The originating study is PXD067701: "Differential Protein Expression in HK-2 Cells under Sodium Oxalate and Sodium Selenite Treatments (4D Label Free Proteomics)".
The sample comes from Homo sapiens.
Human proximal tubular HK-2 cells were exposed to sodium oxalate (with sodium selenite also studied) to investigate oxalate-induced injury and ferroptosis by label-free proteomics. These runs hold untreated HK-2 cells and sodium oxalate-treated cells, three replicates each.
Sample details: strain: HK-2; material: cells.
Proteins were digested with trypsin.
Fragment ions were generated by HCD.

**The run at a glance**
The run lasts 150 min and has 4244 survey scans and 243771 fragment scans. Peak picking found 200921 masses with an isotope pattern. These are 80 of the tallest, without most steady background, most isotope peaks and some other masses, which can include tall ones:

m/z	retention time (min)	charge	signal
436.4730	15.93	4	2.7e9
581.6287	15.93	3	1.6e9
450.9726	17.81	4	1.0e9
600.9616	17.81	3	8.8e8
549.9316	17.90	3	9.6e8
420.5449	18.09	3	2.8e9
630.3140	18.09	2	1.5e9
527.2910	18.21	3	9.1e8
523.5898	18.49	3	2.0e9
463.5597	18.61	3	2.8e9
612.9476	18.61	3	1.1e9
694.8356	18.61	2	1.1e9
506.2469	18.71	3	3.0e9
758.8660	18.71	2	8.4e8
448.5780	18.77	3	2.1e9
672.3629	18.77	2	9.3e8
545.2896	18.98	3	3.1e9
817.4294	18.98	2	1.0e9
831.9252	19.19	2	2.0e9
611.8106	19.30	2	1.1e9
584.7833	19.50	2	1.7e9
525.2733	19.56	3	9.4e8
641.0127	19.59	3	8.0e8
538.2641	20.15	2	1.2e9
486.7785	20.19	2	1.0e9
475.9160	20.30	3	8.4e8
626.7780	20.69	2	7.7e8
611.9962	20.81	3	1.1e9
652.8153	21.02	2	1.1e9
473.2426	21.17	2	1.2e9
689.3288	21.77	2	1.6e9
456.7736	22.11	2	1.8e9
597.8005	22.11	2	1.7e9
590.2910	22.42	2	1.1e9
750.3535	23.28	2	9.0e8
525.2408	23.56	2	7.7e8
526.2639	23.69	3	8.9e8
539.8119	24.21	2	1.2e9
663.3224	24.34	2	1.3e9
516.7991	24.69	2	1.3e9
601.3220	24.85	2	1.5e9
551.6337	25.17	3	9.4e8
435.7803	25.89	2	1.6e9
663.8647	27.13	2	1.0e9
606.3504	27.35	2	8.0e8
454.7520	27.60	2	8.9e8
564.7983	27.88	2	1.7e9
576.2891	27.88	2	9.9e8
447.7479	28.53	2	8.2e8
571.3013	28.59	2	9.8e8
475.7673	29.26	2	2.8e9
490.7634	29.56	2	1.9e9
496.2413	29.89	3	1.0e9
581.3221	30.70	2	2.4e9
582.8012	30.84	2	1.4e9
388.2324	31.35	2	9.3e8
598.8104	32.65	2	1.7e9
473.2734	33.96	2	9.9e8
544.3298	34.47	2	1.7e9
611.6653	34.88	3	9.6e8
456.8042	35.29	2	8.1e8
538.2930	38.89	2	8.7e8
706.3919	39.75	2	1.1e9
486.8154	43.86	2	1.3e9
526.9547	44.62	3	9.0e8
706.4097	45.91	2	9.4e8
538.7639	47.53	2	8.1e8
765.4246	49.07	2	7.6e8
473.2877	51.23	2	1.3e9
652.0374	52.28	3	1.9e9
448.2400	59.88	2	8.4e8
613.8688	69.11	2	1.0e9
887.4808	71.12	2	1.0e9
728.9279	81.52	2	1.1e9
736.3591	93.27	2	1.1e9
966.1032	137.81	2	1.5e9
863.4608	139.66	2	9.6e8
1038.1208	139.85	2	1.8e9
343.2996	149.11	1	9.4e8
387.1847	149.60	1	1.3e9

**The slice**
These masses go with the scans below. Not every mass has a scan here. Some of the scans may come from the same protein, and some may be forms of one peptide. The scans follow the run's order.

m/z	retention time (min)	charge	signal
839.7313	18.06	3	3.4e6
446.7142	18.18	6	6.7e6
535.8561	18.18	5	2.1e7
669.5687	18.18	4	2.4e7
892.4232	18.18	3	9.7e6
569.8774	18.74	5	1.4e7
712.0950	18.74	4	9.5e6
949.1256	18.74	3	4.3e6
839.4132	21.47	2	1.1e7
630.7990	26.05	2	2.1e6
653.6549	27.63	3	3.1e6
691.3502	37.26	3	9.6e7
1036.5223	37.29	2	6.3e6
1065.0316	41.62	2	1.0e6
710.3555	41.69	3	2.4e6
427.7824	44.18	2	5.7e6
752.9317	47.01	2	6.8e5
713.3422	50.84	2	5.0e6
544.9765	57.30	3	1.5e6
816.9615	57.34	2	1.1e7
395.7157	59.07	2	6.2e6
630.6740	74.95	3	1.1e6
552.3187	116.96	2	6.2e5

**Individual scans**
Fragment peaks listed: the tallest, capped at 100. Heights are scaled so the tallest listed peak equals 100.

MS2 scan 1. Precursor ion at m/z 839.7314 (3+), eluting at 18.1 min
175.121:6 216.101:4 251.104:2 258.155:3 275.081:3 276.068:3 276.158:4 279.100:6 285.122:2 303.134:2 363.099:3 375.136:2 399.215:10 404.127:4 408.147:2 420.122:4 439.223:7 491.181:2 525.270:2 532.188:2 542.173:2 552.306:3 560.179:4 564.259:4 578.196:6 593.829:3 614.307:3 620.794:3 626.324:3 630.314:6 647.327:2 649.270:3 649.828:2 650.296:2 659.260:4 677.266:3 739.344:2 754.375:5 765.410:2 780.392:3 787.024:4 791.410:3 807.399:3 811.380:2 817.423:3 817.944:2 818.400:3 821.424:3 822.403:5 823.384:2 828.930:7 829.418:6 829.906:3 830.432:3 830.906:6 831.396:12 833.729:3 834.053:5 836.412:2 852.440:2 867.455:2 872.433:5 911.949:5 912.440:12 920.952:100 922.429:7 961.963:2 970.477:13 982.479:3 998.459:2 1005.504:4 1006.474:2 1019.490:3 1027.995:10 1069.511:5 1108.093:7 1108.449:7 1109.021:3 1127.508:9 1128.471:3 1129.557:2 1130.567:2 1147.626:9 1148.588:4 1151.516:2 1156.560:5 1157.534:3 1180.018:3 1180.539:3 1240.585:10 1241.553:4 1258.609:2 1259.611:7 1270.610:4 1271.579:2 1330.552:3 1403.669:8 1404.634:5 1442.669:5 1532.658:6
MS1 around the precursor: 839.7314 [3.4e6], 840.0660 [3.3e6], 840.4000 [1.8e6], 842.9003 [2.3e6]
Marked peaks:
| m/z | ion |
|---|---|
| 175.121 | y1 |
| 399.215 | y3 |
| 1005.504 | y9 |
| 649.828 | y11^2 |
| 780.392 | y13^2 |
| 828.930 | y14^2 |
| 872.433 | y15^2 |
| 920.952 | y16^2 |
| 970.477 | y17^2 |
| 1027.995 | y18^2 |
| 216.101 | b3 |
| 303.134 | b4 |
| 578.196 | b6 |
| 677.266 | b7 |
| 911.949 | y16-H2O^2 |
| 912.440 | y16-NH3^2 |
| 961.963 | y17-NH3^2 |
| 1019.490 | y18-NH3^2 |
| 285.122 | b4-H2O |
| 560.179 | b6-H2O |
| 659.260 | b7-H2O |
| 649.270 | a7 |
| 833.729 | precursor-H2O^3 |
| 834.053 | precursor-NH3^3 |
| 276.068 | internal C[Carbamidomethyl]D |
| 363.099 | internal SC[Carbamidomethyl]D |
| 375.136 | internal C[Carbamidomethyl]DV |
| 420.122 | internal GSC[Carbamidomethyl]D |
Peptide candidates:
  SAGSC[Carbamidomethyl]DVPSPFNHRPGSHLDSHR, probability 99%
Source protein: Drebrin (DBN1, Q16643)

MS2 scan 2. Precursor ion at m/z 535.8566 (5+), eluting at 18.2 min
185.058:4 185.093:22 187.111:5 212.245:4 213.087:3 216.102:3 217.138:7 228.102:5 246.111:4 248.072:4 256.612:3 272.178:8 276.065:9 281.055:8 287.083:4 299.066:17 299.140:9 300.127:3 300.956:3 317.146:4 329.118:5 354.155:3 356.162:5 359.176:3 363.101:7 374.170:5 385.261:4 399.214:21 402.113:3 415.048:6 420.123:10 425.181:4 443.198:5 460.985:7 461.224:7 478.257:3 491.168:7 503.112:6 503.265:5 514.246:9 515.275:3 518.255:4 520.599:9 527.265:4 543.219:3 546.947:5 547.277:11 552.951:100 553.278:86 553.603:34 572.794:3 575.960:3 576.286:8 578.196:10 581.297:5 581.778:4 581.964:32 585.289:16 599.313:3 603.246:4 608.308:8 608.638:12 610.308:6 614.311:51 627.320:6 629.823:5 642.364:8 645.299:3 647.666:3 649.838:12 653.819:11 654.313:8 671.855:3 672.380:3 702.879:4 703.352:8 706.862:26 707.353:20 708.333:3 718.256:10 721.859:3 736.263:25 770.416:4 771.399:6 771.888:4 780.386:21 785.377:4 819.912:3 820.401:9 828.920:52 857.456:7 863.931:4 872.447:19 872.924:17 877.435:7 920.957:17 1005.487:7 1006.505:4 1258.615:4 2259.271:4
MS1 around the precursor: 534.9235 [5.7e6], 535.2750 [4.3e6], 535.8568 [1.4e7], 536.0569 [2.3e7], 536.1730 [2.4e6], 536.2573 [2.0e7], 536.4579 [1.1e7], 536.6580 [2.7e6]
Against scan 1, the neutral mass is about 158.07 Da heavier. Shared peaks include that scan's y3, y9, y11^2, y13^2, y14^2, y15^2 and y16^2. Moved by the same mass: that scan's b3 to 374.170 (b5 here), b6 to 736.263 (b8 here).
Marked peaks:
| m/z | ion |
|---|---|
| 399.214 | y3 |
| 514.246 | y4 |
| 627.320 | y5 |
| 1005.487 | y9 |
| 581.297 | y10^2 |
| 649.838 | y11^2 |
| 706.862 | y12^2 |
| 780.386 | y13^2 |
| 520.599 | y13^3 |
| 828.920 | y14^2 |
| 552.951 | y14^3 |
| 872.447 | y15^2 |
| 581.964 | y15^3 |
| 920.957 | y16^2 |
| 614.311 | y16^3 |
| 246.111 | b3 |
| 317.146 | b4 |
| 374.170 | b5 |
| 736.263 | b8 |
| 610.308 | y5-NH3 |
| 572.794 | y10-NH3^2 |
| 771.399 | y13-H2O^2 |
| 771.888 | y13-NH3^2 |
| 819.912 | y14-H2O^2 |
| 820.401 | y14-NH3^2 |
| 863.931 | y15-NH3^2 |
| 228.102 | b3-H2O |
| 299.140 | b4-H2O |
| 356.162 | b5-H2O |
| 443.198 | b6-H2O |
| 718.256 | b8-H2O |
| 216.102 | internal SAG |
| 359.176 | internal PFN |
| 363.101 | internal SC[Carbamidomethyl]D |
| 420.123 | internal GSC[Carbamidomethyl]D |
Peptide candidates:
  SASAGSC[Carbamidomethyl]DVPSPFNHRPGSHLDSHR, probability 99%
Source protein: Drebrin (DBN1, Q16643)

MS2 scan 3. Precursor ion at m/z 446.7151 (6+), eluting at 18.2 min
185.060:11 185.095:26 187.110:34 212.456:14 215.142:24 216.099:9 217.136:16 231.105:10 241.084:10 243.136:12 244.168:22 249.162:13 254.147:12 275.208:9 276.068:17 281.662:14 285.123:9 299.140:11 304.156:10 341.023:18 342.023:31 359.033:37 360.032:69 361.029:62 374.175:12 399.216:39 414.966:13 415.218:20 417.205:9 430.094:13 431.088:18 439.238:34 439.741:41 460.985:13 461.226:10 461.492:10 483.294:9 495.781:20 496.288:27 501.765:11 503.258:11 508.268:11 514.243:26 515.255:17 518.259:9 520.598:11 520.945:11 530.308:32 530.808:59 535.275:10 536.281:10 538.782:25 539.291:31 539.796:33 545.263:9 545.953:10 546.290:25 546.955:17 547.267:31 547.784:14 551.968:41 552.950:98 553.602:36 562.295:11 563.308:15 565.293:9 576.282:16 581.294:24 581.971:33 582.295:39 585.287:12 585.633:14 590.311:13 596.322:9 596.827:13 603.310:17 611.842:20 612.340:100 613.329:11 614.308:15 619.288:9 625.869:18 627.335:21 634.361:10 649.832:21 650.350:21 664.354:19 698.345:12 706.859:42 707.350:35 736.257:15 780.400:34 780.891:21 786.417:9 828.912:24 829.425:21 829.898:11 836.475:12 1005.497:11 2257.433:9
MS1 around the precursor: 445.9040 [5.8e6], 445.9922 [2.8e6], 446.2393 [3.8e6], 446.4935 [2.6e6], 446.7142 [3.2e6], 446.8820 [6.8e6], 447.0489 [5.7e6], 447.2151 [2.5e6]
The same neutral mass as scan 2, in a different charge state and at about the same time. Recurring here: that scan's y10^2, y11^2, y12^2, y13^2, y13^3, y14^2, y14^3 and y16^3.
Marked peaks:
| m/z | ion |
|---|---|
| 399.216 | y3 |
| 514.243 | y4 |
| 627.335 | y5 |
| 1005.497 | y9 |
| 503.258 | y9^2 |
| 581.294 | y10^2 |
| 649.832 | y11^2 |
| 706.859 | y12^2 |
| 780.400 | y13^2 |
| 520.598 | y13^3 |
| 828.912 | y14^2 |
| 552.950 | y14^3 |
| 614.308 | y16^3 |
| 736.257 | b8 |
| 374.175 | y6-NH3^2 |
| 417.205 | y7-H2O^2 |
| 698.345 | y12-NH3^2 |
| 299.140 | b4-H2O |
Peptide candidates:
  SASAGSC[Carbamidomethyl]DVPSPFNHRPGSHLDSHR, probability 90%
Source protein: Drebrin (DBN1, Q16643)

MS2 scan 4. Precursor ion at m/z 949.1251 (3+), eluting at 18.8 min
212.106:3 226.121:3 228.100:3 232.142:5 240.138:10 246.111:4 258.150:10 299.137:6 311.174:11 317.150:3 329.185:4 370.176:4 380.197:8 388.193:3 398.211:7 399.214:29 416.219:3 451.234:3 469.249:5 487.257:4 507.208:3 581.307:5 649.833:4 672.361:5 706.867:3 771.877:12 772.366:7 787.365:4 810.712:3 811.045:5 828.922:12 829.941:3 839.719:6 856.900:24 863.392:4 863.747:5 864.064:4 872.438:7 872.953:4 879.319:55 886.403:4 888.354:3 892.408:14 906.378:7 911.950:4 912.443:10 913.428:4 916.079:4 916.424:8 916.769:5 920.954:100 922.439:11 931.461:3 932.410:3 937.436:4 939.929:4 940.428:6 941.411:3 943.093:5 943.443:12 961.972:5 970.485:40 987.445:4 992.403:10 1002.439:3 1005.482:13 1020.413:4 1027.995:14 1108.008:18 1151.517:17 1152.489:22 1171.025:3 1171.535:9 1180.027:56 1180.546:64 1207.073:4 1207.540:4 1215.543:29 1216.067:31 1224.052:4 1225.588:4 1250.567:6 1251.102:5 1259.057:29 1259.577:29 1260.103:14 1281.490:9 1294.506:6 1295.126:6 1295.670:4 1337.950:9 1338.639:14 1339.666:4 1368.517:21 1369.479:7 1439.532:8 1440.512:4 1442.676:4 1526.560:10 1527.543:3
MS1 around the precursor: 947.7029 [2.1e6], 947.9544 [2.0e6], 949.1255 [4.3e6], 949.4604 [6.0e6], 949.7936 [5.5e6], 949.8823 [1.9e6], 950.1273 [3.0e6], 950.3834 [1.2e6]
Compared with scan 3, this peptide measures about 170.11 Da heavier. The peaks in common include scan 3's y3, y9, y10^2, y11^2, y12^2 and y14^2. Shifted by that mass: that scan's b8 to 906.378 (b10 here).
Marked peaks:
| m/z | ion |
|---|---|
| 399.214 | y3 |
| 1005.482 | y9 |
| 581.307 | y10^2 |
| 649.833 | y11^2 |
| 706.867 | y12^2 |
| 828.922 | y14^2 |
| 872.438 | y15^2 |
| 920.954 | y16^2 |
| 970.485 | y17^2 |
| 1027.995 | y18^2 |
| 1108.008 | y19^2 |
| 1151.517 | y20^2 |
| 1180.027 | y21^2 |
| 1215.543 | y22^2 |
| 1259.057 | y23^2 |
| 258.150 | b3 |
| 329.185 | b4 |
| 416.219 | b5 |
| 487.257 | b6 |
| 906.378 | b10 |
| 1224.052 | b24^2 |
| 771.877 | y13-NH3^2 |
| 911.950 | y16-H2O^2 |
| 912.443 | y16-NH3^2 |
| 961.972 | y17-NH3^2 |
| 1171.025 | y21-H2O^2 |
| 1171.535 | y21-NH3^2 |
| 1207.073 | y22-NH3^2 |
| 1250.567 | y23-NH3^2 |
| 240.138 | b3-H2O |
| 311.174 | b4-H2O |
| 398.211 | b5-H2O |
| 469.249 | b6-H2O |
| 888.354 | b10-H2O |
| 987.445 | b11-H2O |
| 943.093 | precursor-H2O^3 |
| 943.443 | precursor-NH3^3 |
| 228.100 | internal SAS-H2O |
| 246.111 | internal SAS |
| 317.150 | internal ASAS |
Peptide candidates:
  VASASAGSC[Carbamidomethyl]DVPSPFNHRPGSHLDSHR, probability 99%
Source protein: Drebrin (DBN1, Q16643)

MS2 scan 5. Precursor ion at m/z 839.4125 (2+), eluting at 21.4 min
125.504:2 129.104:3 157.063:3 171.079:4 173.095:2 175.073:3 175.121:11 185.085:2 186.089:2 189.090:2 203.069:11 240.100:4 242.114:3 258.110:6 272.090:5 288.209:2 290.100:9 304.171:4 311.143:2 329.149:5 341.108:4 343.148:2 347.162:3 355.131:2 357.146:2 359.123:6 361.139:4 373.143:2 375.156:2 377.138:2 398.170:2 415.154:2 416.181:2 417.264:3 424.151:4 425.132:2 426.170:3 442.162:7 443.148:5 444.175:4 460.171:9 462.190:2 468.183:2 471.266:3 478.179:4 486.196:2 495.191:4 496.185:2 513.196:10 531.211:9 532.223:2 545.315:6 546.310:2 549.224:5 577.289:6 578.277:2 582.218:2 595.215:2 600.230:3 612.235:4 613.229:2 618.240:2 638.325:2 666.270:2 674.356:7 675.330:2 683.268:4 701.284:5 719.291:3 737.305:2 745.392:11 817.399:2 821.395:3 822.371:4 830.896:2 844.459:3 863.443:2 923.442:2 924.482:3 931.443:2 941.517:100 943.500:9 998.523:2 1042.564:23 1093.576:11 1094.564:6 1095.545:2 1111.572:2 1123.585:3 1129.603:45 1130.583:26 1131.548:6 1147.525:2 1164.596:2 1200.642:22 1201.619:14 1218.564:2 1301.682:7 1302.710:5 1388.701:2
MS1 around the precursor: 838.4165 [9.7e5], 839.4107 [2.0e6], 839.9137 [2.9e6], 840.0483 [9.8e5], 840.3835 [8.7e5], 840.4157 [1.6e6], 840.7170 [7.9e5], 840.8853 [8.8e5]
Marked peaks:
| m/z | ion |
|---|---|
| 175.121 | y1 |
| 304.171 | y2 |
| 545.315 | y4 |
| 674.356 | y5 |
| 745.392 | y6 |
| 844.459 | y7 |
| 941.517 | y8 |
| 471.266 | y8^2 |
| 1042.564 | y9 |
| 1129.603 | y10 |
| 1200.642 | y11 |
| 1301.682 | y12 |
| 1388.701 | y13 |
| 203.069 | b2 |
| 290.100 | b3 |
| 377.138 | b4 |
| 478.179 | b5 |
| 549.224 | b6 |
| 737.305 | b8 |
| 924.482 | y8-NH3 |
| 1111.572 | y10-H2O |
| 272.090 | b3-H2O |
| 359.123 | b4-H2O |
| 460.171 | b5-H2O |
| 531.211 | b6-H2O |
| 618.240 | b7-H2O |
| 719.291 | b8-H2O |
| 175.073 | a2 |
| 830.896 | precursor-NH3^2 |
| 171.079 | internal ST-H2O |
| 173.095 | internal TA |
| 189.090 | internal ST |
| 240.100 | internal EQ-H2O |
| 258.110 | internal EQ |
| 329.149 | internal AEQ |
| 347.162 | internal SSTA |
Peptide candidates:
  SDSSTASTPVAEQIER, probability 99%
Source protein: Drebrin (DBN1, Q16643)

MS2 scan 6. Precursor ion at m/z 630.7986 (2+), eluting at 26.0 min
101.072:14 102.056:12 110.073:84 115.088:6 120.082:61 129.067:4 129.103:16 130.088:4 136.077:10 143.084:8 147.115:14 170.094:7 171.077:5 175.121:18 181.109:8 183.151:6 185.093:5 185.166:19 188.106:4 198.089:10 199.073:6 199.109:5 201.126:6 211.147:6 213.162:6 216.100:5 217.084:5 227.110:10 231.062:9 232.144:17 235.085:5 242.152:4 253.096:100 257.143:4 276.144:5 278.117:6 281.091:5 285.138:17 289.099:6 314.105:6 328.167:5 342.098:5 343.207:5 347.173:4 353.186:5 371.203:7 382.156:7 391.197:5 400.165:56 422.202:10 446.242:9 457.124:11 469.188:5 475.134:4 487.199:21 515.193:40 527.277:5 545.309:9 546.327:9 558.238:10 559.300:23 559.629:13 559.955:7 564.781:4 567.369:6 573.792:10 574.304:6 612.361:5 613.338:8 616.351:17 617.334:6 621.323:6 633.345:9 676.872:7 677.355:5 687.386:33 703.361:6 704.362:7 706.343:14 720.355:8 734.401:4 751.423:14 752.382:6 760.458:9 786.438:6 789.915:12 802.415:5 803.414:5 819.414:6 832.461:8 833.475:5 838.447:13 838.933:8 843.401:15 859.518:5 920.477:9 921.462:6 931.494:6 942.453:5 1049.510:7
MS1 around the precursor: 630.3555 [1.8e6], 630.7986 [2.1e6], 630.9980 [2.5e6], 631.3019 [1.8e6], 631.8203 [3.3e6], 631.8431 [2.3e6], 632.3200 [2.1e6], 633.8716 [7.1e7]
Marked peaks:
| m/z | ion |
|---|---|
| 175.121 | y1 |
| 232.144 | y2 |
| 347.173 | y3 |
| 446.242 | y4 |
| 545.309 | y5 |
| 616.351 | y6 |
| 687.386 | y7 |
| 475.134 | b4 |
| 342.098 | b3-H2O |
| 457.124 | b4-H2O |
| 102.056 | a1 |
| 217.084 | a2 |
Peptide candidates:
  EDDDVAAVVDGR, probability 90%
Source protein: Glutamine--fructose-6-phosphate aminotransferase [isomerizing] 1 (GFPT1, Q06210)

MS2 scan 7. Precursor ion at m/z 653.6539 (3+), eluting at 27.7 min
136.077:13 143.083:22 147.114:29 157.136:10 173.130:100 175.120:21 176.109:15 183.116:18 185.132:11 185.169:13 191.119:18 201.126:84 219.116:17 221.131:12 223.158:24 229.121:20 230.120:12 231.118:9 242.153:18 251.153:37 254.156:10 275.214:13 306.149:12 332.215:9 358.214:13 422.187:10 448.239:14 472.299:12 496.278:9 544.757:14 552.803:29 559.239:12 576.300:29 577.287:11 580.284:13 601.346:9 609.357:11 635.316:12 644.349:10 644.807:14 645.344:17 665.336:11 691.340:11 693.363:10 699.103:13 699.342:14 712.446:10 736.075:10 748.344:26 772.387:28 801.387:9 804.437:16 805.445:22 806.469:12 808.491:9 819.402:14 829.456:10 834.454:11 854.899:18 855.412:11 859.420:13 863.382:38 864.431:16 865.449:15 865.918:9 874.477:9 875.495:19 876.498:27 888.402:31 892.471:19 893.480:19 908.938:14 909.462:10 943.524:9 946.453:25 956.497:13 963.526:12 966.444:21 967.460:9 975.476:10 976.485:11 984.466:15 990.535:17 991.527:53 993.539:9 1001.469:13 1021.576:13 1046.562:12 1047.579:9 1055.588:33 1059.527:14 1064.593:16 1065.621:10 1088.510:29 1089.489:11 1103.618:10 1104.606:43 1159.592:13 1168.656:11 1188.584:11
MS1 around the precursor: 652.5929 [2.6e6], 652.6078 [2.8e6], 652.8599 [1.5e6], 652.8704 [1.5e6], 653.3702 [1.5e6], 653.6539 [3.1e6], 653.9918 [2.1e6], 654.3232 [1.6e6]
Marked peaks:
| m/z | ion |
|---|---|
| 147.114 | y1 |
| 665.336 | y5 |
| 859.420 | y7 |
| 946.453 | y8 |
| 1059.527 | y9 |
| 1188.584 | y10 |
| 772.387 | y14^2 |
| 577.287 | y16^3 |
| 908.938 | y17^2 |
| 143.083 | b2 |
| 230.120 | b3 |
Peptide candidates:
  AASGEGGLQELSGHFENQK, probability 90%
Source protein: Drebrin (DBN1, Q16643)

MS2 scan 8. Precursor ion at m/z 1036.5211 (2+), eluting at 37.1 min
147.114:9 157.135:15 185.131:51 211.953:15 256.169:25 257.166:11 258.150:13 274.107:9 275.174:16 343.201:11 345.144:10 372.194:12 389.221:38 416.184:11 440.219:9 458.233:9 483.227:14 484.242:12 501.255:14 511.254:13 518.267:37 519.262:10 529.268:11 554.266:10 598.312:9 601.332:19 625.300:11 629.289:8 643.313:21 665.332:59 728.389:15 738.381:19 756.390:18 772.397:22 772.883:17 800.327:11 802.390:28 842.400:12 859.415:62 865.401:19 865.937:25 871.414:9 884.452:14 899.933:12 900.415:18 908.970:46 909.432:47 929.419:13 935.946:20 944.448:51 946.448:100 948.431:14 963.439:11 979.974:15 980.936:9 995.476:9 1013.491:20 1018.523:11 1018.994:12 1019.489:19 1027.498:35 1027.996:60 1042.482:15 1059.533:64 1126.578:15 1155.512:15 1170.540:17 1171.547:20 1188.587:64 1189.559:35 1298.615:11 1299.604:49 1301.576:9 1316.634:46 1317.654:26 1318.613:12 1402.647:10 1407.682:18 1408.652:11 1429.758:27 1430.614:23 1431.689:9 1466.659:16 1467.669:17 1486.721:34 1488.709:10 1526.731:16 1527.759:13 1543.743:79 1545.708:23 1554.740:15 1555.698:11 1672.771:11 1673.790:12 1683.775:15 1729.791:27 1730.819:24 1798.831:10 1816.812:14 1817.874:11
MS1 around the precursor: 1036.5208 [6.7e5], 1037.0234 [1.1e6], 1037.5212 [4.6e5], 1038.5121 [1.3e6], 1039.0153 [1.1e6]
Compared with scan 7, this peptide measures about 113.09 Da heavier. The peaks in common include scan 7's y1, y5, y7, y8, y9, y10 and y14^2. Moved by the same mass: that scan's b2 to 256.169 (b3 here), b3 to 343.201 (b4 here).
Marked peaks:
| m/z | ion |
|---|---|
| 147.114 | y1 |
| 275.174 | y2 |
| 389.221 | y3 |
| 518.267 | y4 |
| 665.332 | y5 |
| 802.390 | y6 |
| 859.415 | y7 |
| 946.448 | y8 |
| 1059.533 | y9 |
| 1188.587 | y10 |
| 1316.634 | y11 |
| 1486.721 | y13 |
| 1543.743 | y14 |
| 772.397 | y14^2 |
| 1672.771 | y15 |
| 1729.791 | y16 |
| 865.401 | y16^2 |
| 1816.812 | y17 |
| 944.448 | y18^2 |
| 979.974 | y19^2 |
| 185.131 | b2 |
| 256.169 | b3 |
| 343.201 | b4 |
| 529.268 | b6 |
| 643.313 | b8 |
| 756.390 | b9 |
| 884.452 | b10 |
| 1013.491 | b11 |
| 1126.578 | b12 |
| 1407.682 | b15 |
| 1554.740 | b16 |
| 1683.775 | b17 |
| 842.400 | b17^2 |
| 963.439 | b19^2 |
| 258.150 | y2-NH3 |
| 372.194 | y3-NH3 |
| 929.419 | y8-NH3 |
| 1042.482 | y9-NH3 |
| 1170.540 | y10-H2O |
| 1171.547 | y10-NH3 |
| 1298.615 | y11-H2O |
| 1299.604 | y11-NH3 |
| 1526.731 | y14-NH3 |
| 1798.831 | y17-H2O |
| 899.933 | y17-H2O^2 |
| 900.415 | y17-NH3^2 |
| 935.946 | y18-NH3^2 |
| 511.254 | b6-H2O |
| 625.300 | b8-H2O |
| 738.381 | b9-H2O |
| 995.476 | b11-H2O |
| 157.135 | a2 |
| 1027.498 | precursor-H2O^2 |
| 1027.996 | precursor-NH3^2 |
| 274.107 | internal SGE |
| 345.144 | internal ASGE |
Peptide candidates:
  LAASGEGGLQELSGHFENQK, probability 99%
Source protein: Drebrin (DBN1, Q16643)

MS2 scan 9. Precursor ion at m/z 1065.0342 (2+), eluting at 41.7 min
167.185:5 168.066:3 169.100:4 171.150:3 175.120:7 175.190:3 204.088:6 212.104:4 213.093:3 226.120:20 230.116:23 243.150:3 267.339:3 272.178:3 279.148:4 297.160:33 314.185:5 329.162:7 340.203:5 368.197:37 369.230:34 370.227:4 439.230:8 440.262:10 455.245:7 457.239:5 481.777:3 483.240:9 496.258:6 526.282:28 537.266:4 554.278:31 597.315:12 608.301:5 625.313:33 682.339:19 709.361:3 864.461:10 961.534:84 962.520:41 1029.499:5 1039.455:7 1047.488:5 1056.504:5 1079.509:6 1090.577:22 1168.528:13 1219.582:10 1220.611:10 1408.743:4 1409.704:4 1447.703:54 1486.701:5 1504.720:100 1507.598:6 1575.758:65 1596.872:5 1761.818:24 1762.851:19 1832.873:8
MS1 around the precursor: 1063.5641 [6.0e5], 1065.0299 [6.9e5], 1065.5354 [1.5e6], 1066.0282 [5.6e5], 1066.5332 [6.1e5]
Marked peaks:
| m/z | ion |
|---|---|
| 175.120 | y1 |
| 272.178 | y2 |
| 369.230 | y3 |
| 440.262 | y4 |
| 864.461 | y8 |
| 961.534 | y9 |
| 1090.577 | y10 |
| 1447.703 | y13 |
| 1504.720 | y14 |
| 1575.758 | y15 |
| 1761.818 | y16 |
| 1832.873 | y17 |
| 1029.499 | y19^2 |
| 169.100 | b2 |
| 297.160 | b3 |
| 368.197 | b4 |
| 554.278 | b5 |
| 625.313 | b6 |
| 682.339 | b7 |
| 1039.455 | b10 |
| 1168.528 | b11 |
| 537.266 | y10-NH3^2 |
| 1486.701 | y14-H2O |
| 279.148 | b3-H2O |
| 340.203 | a4 |
| 526.282 | a5 |
| 597.315 | a6 |
| 1056.504 | precursor-NH3^2 |
| 226.120 | internal PQ |
| 329.162 | internal AWA |
| 483.240 | internal PQAW |
| 496.258 | internal PQAQA |
Peptide candidates:
  APQAWAGPMEEPPQAQAPPR, probability 99%
Source protein: Drebrin (DBN1, Q16643)

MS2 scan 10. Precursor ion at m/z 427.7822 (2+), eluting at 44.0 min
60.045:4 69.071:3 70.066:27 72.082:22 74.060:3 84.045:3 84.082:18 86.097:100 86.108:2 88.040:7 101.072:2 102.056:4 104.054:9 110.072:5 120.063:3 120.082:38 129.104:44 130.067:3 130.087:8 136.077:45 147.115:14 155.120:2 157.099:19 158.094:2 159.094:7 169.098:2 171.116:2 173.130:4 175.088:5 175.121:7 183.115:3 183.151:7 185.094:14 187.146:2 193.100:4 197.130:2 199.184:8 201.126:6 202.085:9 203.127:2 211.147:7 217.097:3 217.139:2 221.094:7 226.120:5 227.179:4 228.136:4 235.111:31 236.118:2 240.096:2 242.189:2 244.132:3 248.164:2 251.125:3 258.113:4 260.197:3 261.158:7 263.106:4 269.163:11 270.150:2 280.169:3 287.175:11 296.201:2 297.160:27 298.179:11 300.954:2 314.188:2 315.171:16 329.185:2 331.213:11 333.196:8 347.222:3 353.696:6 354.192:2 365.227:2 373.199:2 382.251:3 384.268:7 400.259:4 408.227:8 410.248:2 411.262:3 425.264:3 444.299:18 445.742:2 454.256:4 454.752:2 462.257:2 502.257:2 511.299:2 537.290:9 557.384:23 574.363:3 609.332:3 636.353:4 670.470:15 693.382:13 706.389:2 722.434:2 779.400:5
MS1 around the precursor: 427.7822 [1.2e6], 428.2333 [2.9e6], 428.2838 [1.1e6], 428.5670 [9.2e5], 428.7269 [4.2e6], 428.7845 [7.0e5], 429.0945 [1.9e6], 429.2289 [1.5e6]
Marked peaks:
| m/z | ion |
|---|---|
| 175.121 | y1 |
| 331.213 | y3 |
| 444.299 | y4 |
| 557.384 | y5 |
| 670.470 | y6 |
| 384.268 | y7^2 |
| 185.094 | b2 |
| 298.179 | b3 |
| 411.262 | b4 |
| 158.094 | y1-NH3 |
| 314.188 | y3-NH3 |
| 280.169 | b3-H2O |
| 60.045 | a1 |
| 157.099 | a2 |
| 70.066 | imm. P |
| 72.082 | imm. V |
| 86.097 | imm. L/I |
Peptide candidates:
  SPLLIGVR, probability 99%
Source protein: Glutamine--fructose-6-phosphate aminotransferase [isomerizing] 1 (GFPT1, Q06210) (or a close relative)

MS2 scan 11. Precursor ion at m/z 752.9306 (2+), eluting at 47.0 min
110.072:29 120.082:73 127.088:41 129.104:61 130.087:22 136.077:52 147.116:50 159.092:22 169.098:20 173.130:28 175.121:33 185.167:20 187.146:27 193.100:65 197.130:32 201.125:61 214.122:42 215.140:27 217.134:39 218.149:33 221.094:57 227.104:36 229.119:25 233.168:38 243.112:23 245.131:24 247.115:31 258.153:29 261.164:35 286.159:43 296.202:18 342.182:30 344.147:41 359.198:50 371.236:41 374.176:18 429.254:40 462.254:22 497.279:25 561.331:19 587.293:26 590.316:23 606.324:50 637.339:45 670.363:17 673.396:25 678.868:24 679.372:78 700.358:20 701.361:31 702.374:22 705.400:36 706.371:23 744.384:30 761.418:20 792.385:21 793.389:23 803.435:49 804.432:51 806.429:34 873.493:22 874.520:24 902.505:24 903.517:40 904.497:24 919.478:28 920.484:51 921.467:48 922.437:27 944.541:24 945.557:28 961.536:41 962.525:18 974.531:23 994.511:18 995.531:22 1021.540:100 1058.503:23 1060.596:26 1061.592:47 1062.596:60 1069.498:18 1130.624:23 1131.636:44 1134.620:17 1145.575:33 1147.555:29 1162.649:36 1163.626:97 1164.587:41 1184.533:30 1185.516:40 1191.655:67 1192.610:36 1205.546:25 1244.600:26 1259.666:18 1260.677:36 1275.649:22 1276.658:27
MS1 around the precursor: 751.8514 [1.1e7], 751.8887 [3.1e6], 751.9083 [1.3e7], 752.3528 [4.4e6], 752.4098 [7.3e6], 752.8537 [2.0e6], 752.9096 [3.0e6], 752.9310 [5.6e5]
Marked peaks:
| m/z | ion |
|---|---|
| 175.121 | y1 |
| 606.324 | y6 |
| 705.400 | y7 |
| 806.429 | y8 |
| 920.484 | y9 |
| 1021.540 | y10 |
| 1134.620 | y11 |
| 1191.655 | y12 |
| 215.140 | b2 |
| 371.236 | b4 |
| 1130.624 | b12 |
| 245.131 | y2-NH3 |
| 637.339 | y13-NH3^2 |
| 197.130 | b2-H2O |
| 296.202 | b3-H2O |
| 187.146 | a2 |
Peptide candidates:
  LTVGITNTVGSSISR, probability 99%
Source protein: Glutamine--fructose-6-phosphate aminotransferase [isomerizing] 1 (GFPT1, Q06210)

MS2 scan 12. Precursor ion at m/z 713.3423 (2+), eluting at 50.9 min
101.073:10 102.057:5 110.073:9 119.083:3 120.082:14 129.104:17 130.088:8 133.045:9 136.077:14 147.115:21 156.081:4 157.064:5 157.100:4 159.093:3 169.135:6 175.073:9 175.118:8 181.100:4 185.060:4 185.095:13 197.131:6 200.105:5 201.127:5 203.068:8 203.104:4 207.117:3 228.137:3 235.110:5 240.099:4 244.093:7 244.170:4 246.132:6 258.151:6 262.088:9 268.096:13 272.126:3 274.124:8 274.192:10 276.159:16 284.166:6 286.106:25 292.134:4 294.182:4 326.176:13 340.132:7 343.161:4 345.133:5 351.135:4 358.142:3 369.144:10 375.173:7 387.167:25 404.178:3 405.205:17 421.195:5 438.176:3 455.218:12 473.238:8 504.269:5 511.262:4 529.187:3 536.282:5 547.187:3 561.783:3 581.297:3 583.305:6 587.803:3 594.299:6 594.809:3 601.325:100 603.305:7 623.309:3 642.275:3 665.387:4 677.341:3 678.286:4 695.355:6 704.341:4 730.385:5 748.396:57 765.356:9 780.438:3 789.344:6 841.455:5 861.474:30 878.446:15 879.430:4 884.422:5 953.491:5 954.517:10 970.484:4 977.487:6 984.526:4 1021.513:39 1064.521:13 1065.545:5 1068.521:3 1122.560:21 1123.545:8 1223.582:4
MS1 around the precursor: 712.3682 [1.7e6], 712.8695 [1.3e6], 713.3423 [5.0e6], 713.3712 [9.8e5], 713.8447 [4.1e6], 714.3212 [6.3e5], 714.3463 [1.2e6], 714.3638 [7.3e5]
Marked peaks:
| m/z | ion |
|---|---|
| 147.115 | y1 |
| 276.159 | y2 |
| 405.205 | y3 |
| 504.269 | y4 |
| 601.325 | y5 |
| 748.396 | y6 |
| 861.474 | y7 |
| 1021.513 | y8 |
| 511.262 | y8^2 |
| 1122.560 | y9 |
| 561.783 | y9^2 |
| 203.068 | b2 |
| 678.286 | b6 |
| 129.104 | y1-H2O |
| 130.088 | y1-NH3 |
| 258.151 | y2-H2O |
| 583.305 | y5-H2O |
| 730.385 | y6-H2O |
| 603.305 | y10-H2O^2 |
| 185.060 | b2-H2O |
| 286.106 | b3-H2O |
| 547.187 | b5-H2O |
| 175.073 | a2 |
| 704.341 | precursor-H2O^2 |
| 169.135 | internal PV-CO |
| 185.095 | internal TT-H2O |
| 197.131 | internal PV |
| 203.104 | internal TT |
| 246.132 | internal C[Carbamidomethyl]L-CO |
| 262.088 | internal TC[Carbamidomethyl] |
| 274.124 | internal C[Carbamidomethyl]L |
| 326.176 | internal PVE |
| 375.173 | internal TC[Carbamidomethyl]L |
| 421.195 | internal C[Carbamidomethyl]LF |
| 455.218 | internal PVEE |
| 102.057 | imm. E |
| 120.082 | imm. F |
| 133.045 | imm. C(cam) |
Peptide candidates:
  DSTTC[Carbamidomethyl]LFPVEEK, probability 99%
Source protein: Glutamine--fructose-6-phosphate aminotransferase [isomerizing] 1 (GFPT1, Q06210)

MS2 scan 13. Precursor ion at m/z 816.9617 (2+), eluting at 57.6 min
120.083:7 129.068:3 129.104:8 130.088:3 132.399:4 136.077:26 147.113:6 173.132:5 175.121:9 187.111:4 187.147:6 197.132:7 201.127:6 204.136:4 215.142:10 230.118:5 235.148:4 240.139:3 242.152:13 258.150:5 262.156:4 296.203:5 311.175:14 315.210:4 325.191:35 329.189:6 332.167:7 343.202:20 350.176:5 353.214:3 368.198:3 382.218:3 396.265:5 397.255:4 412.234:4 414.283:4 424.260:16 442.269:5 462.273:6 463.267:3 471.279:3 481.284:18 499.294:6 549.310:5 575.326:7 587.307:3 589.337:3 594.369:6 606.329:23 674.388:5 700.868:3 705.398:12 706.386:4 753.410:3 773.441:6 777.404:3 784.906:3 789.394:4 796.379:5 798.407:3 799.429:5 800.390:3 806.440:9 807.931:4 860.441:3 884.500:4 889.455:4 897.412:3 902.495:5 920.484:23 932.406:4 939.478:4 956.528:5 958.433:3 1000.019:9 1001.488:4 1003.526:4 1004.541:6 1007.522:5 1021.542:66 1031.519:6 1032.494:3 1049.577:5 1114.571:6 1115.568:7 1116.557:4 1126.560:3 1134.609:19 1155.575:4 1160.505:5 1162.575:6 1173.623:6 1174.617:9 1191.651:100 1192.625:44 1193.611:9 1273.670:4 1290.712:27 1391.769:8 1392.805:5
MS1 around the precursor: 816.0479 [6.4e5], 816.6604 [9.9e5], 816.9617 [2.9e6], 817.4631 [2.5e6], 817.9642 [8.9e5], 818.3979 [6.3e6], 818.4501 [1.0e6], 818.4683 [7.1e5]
Against scan 11, the neutral mass is about 128.06 Da heavier. Shared peaks include scan 11's y1, y6, y7, y8, y9, y10 and y12. Shifted by that mass: scan 11's b2 to 343.202 (b4 here), b4 to 499.294 (b6 here).
Marked peaks:
| m/z | ion |
|---|---|
| 175.121 | y1 |
| 262.156 | y2 |
| 462.273 | y4 |
| 549.310 | y5 |
| 606.329 | y6 |
| 705.398 | y7 |
| 806.440 | y8 |
| 920.484 | y9 |
| 1021.542 | y10 |
| 1191.651 | y12 |
| 1290.712 | y13 |
| 1391.769 | y14 |
| 129.068 | b2 |
| 242.152 | b3 |
| 343.202 | b4 |
| 442.269 | b5 |
| 499.294 | b6 |
| 1003.526 | y10-H2O |
| 1173.623 | y12-H2O |
| 1174.617 | y12-NH3 |
| 325.191 | b4-H2O |
| 424.260 | b5-H2O |
| 481.284 | b6-H2O |
| 594.369 | b7-H2O |
| 173.132 | internal TV-CO |
| 187.147 | internal LT-CO |
| 197.132 | internal LT-H2O |
| 201.127 | internal TV |
| 215.142 | internal LT |
| 240.139 | internal TVG-H2O |
| 258.150 | internal TVG |
Peptide candidates:
  GALTVGITNTVGSSISR, probability 99%
Source protein: Glutamine--fructose-6-phosphate aminotransferase [isomerizing] 1 (GFPT1, Q06210)

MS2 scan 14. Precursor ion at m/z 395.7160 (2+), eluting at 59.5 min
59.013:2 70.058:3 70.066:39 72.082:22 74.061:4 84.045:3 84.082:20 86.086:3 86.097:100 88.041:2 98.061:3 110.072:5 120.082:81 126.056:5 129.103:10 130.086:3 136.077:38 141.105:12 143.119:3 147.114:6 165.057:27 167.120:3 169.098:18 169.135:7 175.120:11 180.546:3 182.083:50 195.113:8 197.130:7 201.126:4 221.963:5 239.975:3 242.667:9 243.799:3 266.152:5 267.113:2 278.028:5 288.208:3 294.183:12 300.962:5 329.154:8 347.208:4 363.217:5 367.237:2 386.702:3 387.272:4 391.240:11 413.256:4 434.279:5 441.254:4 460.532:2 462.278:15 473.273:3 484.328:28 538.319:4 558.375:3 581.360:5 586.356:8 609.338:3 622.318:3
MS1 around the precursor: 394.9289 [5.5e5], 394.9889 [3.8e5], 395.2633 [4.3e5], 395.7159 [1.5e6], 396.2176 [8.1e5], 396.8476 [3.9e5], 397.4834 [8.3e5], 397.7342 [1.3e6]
Marked peaks:
| m/z | ion |
|---|---|
| 182.083 | y1 |
| 329.154 | y2 |
| 622.318 | y5 |
| 169.098 | b2 |
| 266.152 | b3 |
| 462.278 | b5 |
| 609.338 | b6 |
| 141.105 | a2 |
| 434.279 | a5 |
| 386.702 | precursor-H2O^2 |
| 167.120 | internal PP-CO |
| 169.135 | internal PV-CO |
| 195.113 | internal PP |
| 197.130 | internal PV |
| 294.183 | internal PPV |
| 391.240 | internal PPPV |
| 441.254 | internal PPVF |
| 70.066 | imm. P |
| 72.082 | imm. V |
| 120.082 | imm. F |
| 136.077 | imm. Y |
Peptide candidates:
  APPPVFY, probability 75%
Source protein: Drebrin (DBN1, Q16643), if the peptide is right

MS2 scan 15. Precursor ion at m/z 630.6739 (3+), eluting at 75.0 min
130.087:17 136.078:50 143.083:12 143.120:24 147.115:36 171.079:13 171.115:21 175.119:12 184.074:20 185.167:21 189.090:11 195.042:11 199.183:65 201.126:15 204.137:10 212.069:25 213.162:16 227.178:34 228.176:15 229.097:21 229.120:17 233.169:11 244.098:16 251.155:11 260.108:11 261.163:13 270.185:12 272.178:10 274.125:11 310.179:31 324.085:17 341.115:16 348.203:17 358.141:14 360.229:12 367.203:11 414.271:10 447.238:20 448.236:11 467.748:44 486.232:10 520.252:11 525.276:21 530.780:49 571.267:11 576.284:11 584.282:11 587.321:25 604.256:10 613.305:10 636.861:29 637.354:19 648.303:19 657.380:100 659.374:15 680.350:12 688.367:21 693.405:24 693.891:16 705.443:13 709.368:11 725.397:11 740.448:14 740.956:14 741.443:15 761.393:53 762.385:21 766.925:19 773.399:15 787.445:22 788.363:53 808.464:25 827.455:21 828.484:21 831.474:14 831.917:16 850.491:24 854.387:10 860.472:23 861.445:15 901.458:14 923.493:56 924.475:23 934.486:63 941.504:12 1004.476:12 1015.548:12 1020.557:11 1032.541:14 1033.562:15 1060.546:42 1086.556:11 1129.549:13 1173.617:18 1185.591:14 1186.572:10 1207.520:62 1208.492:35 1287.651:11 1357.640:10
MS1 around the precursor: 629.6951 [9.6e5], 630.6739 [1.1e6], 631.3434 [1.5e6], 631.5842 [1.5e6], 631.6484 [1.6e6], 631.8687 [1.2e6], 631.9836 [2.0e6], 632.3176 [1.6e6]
Marked peaks:
| m/z | ion |
|---|---|
| 147.115 | y1 |
| 310.179 | y2 |
| 525.276 | y4 |
| 808.464 | y7 |
| 923.493 | y8 |
| 1060.546 | y9 |
| 530.780 | y9^2 |
| 1173.617 | y10 |
| 587.321 | y10^2 |
| 636.861 | y11^2 |
| 693.405 | y12^2 |
| 766.925 | y13^2 |
| 831.474 | y14^2 |
| 229.097 | b2 |
| 358.141 | b3 |
| 130.087 | y1-NH3 |
| 212.069 | b2-NH3 |
| 341.115 | b3-NH3 |
| 136.078 | imm. Y |
Peptide candidates:
  NNEFIVIHN[Deamidated]GIITNYK, probability 99%
Source protein: Glutamine--fructose-6-phosphate aminotransferase [isomerizing] 1 (GFPT1, Q06210)

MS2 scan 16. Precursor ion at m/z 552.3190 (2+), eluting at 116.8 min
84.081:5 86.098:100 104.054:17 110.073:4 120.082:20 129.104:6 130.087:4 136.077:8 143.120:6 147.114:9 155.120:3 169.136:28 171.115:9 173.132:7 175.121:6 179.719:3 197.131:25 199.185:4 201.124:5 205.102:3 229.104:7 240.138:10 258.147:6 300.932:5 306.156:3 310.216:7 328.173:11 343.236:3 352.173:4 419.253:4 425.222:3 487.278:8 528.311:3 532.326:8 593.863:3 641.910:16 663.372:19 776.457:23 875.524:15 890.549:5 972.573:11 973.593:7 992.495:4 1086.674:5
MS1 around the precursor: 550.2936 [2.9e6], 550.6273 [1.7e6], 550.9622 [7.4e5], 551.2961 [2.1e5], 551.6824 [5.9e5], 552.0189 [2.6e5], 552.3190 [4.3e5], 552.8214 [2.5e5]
Marked peaks:
| m/z | ion |
|---|---|
| 175.121 | y1 |
| 306.156 | y2 |
| 419.253 | y3 |
| 532.326 | y4 |
| 663.372 | y5 |
| 776.457 | y6 |
| 875.524 | y7 |
| 972.573 | y8 |
| 229.104 | b2 |
| 328.173 | b3 |
| 169.136 | internal PV-CO |
| 197.131 | internal PV |
| 310.216 | internal PVI |
| 86.098 | imm. L/I |
| 104.054 | imm. M |
Peptide candidates:
  MPVIMIIMR, probability 99%
Source protein: Glutamine--fructose-6-phosphate aminotransferase [isomerizing] 1 (GFPT1, Q06210)

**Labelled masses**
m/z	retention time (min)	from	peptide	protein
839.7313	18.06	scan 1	SAGSC[Carbamidomethyl]DVPSPFNHRPGSHLDSHR	DBN1
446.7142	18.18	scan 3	SASAGSC[Carbamidomethyl]DVPSPFNHRPGSHLDSHR	DBN1
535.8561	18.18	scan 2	SASAGSC[Carbamidomethyl]DVPSPFNHRPGSHLDSHR	DBN1
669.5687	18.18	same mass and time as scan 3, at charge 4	SASAGSC[Carbamidomethyl]DVPSPFNHRPGSHLDSHR	DBN1
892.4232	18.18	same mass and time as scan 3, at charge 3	SASAGSC[Carbamidomethyl]DVPSPFNHRPGSHLDSHR	DBN1
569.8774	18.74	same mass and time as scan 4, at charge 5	VASASAGSC[Carbamidomethyl]DVPSPFNHRPGSHLDSHR	DBN1
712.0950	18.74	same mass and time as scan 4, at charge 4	VASASAGSC[Carbamidomethyl]DVPSPFNHRPGSHLDSHR	DBN1
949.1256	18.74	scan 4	VASASAGSC[Carbamidomethyl]DVPSPFNHRPGSHLDSHR	DBN1
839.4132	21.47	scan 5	SDSSTASTPVAEQIER	DBN1
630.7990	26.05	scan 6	EDDDVAAVVDGR	GFPT1
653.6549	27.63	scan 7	AASGEGGLQELSGHFENQK	DBN1
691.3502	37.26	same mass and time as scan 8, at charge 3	LAASGEGGLQELSGHFENQK	DBN1
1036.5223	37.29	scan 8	LAASGEGGLQELSGHFENQK	DBN1
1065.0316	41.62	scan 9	APQAWAGPMEEPPQAQAPPR	DBN1
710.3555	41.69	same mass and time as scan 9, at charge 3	APQAWAGPMEEPPQAQAPPR	DBN1
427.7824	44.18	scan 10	SPLLIGVR	GFPT1 (or a close relative)
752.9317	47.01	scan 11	LTVGITNTVGSSISR	GFPT1
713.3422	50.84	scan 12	DSTTC[Carbamidomethyl]LFPVEEK	GFPT1
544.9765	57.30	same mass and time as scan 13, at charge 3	GALTVGITNTVGSSISR	GFPT1
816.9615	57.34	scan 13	GALTVGITNTVGSSISR	GFPT1
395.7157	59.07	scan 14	APPPVFY (uncertain)	DBN1, if the peptide is right
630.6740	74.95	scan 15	NNEFIVIHN[Deamidated]GIITNYK	GFPT1
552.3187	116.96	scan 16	MPVIMIIMR	GFPT1

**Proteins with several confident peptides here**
- Scans 1, 2, 3, 4, 5, 7, 8 and 9: 7 peptides of Drebrin (DBN1, Q16643). These scans cover residues 43-62, 300-326, 339-354 and 393-412 of its 649 residues. Scan 14 may belong here too.
- Scans 6, 10, 11, 12, 13, 15 and 16: 7 peptides of Glutamine--fructose-6-phosphate aminotransferase [isomerizing] 1 (GFPT1, Q06210). These scans cover residues 115-130, 205-212, 260-271, 295-306, 458-474 and 605-613 of its 699 residues. 1 of the peptides could also come from a close relative.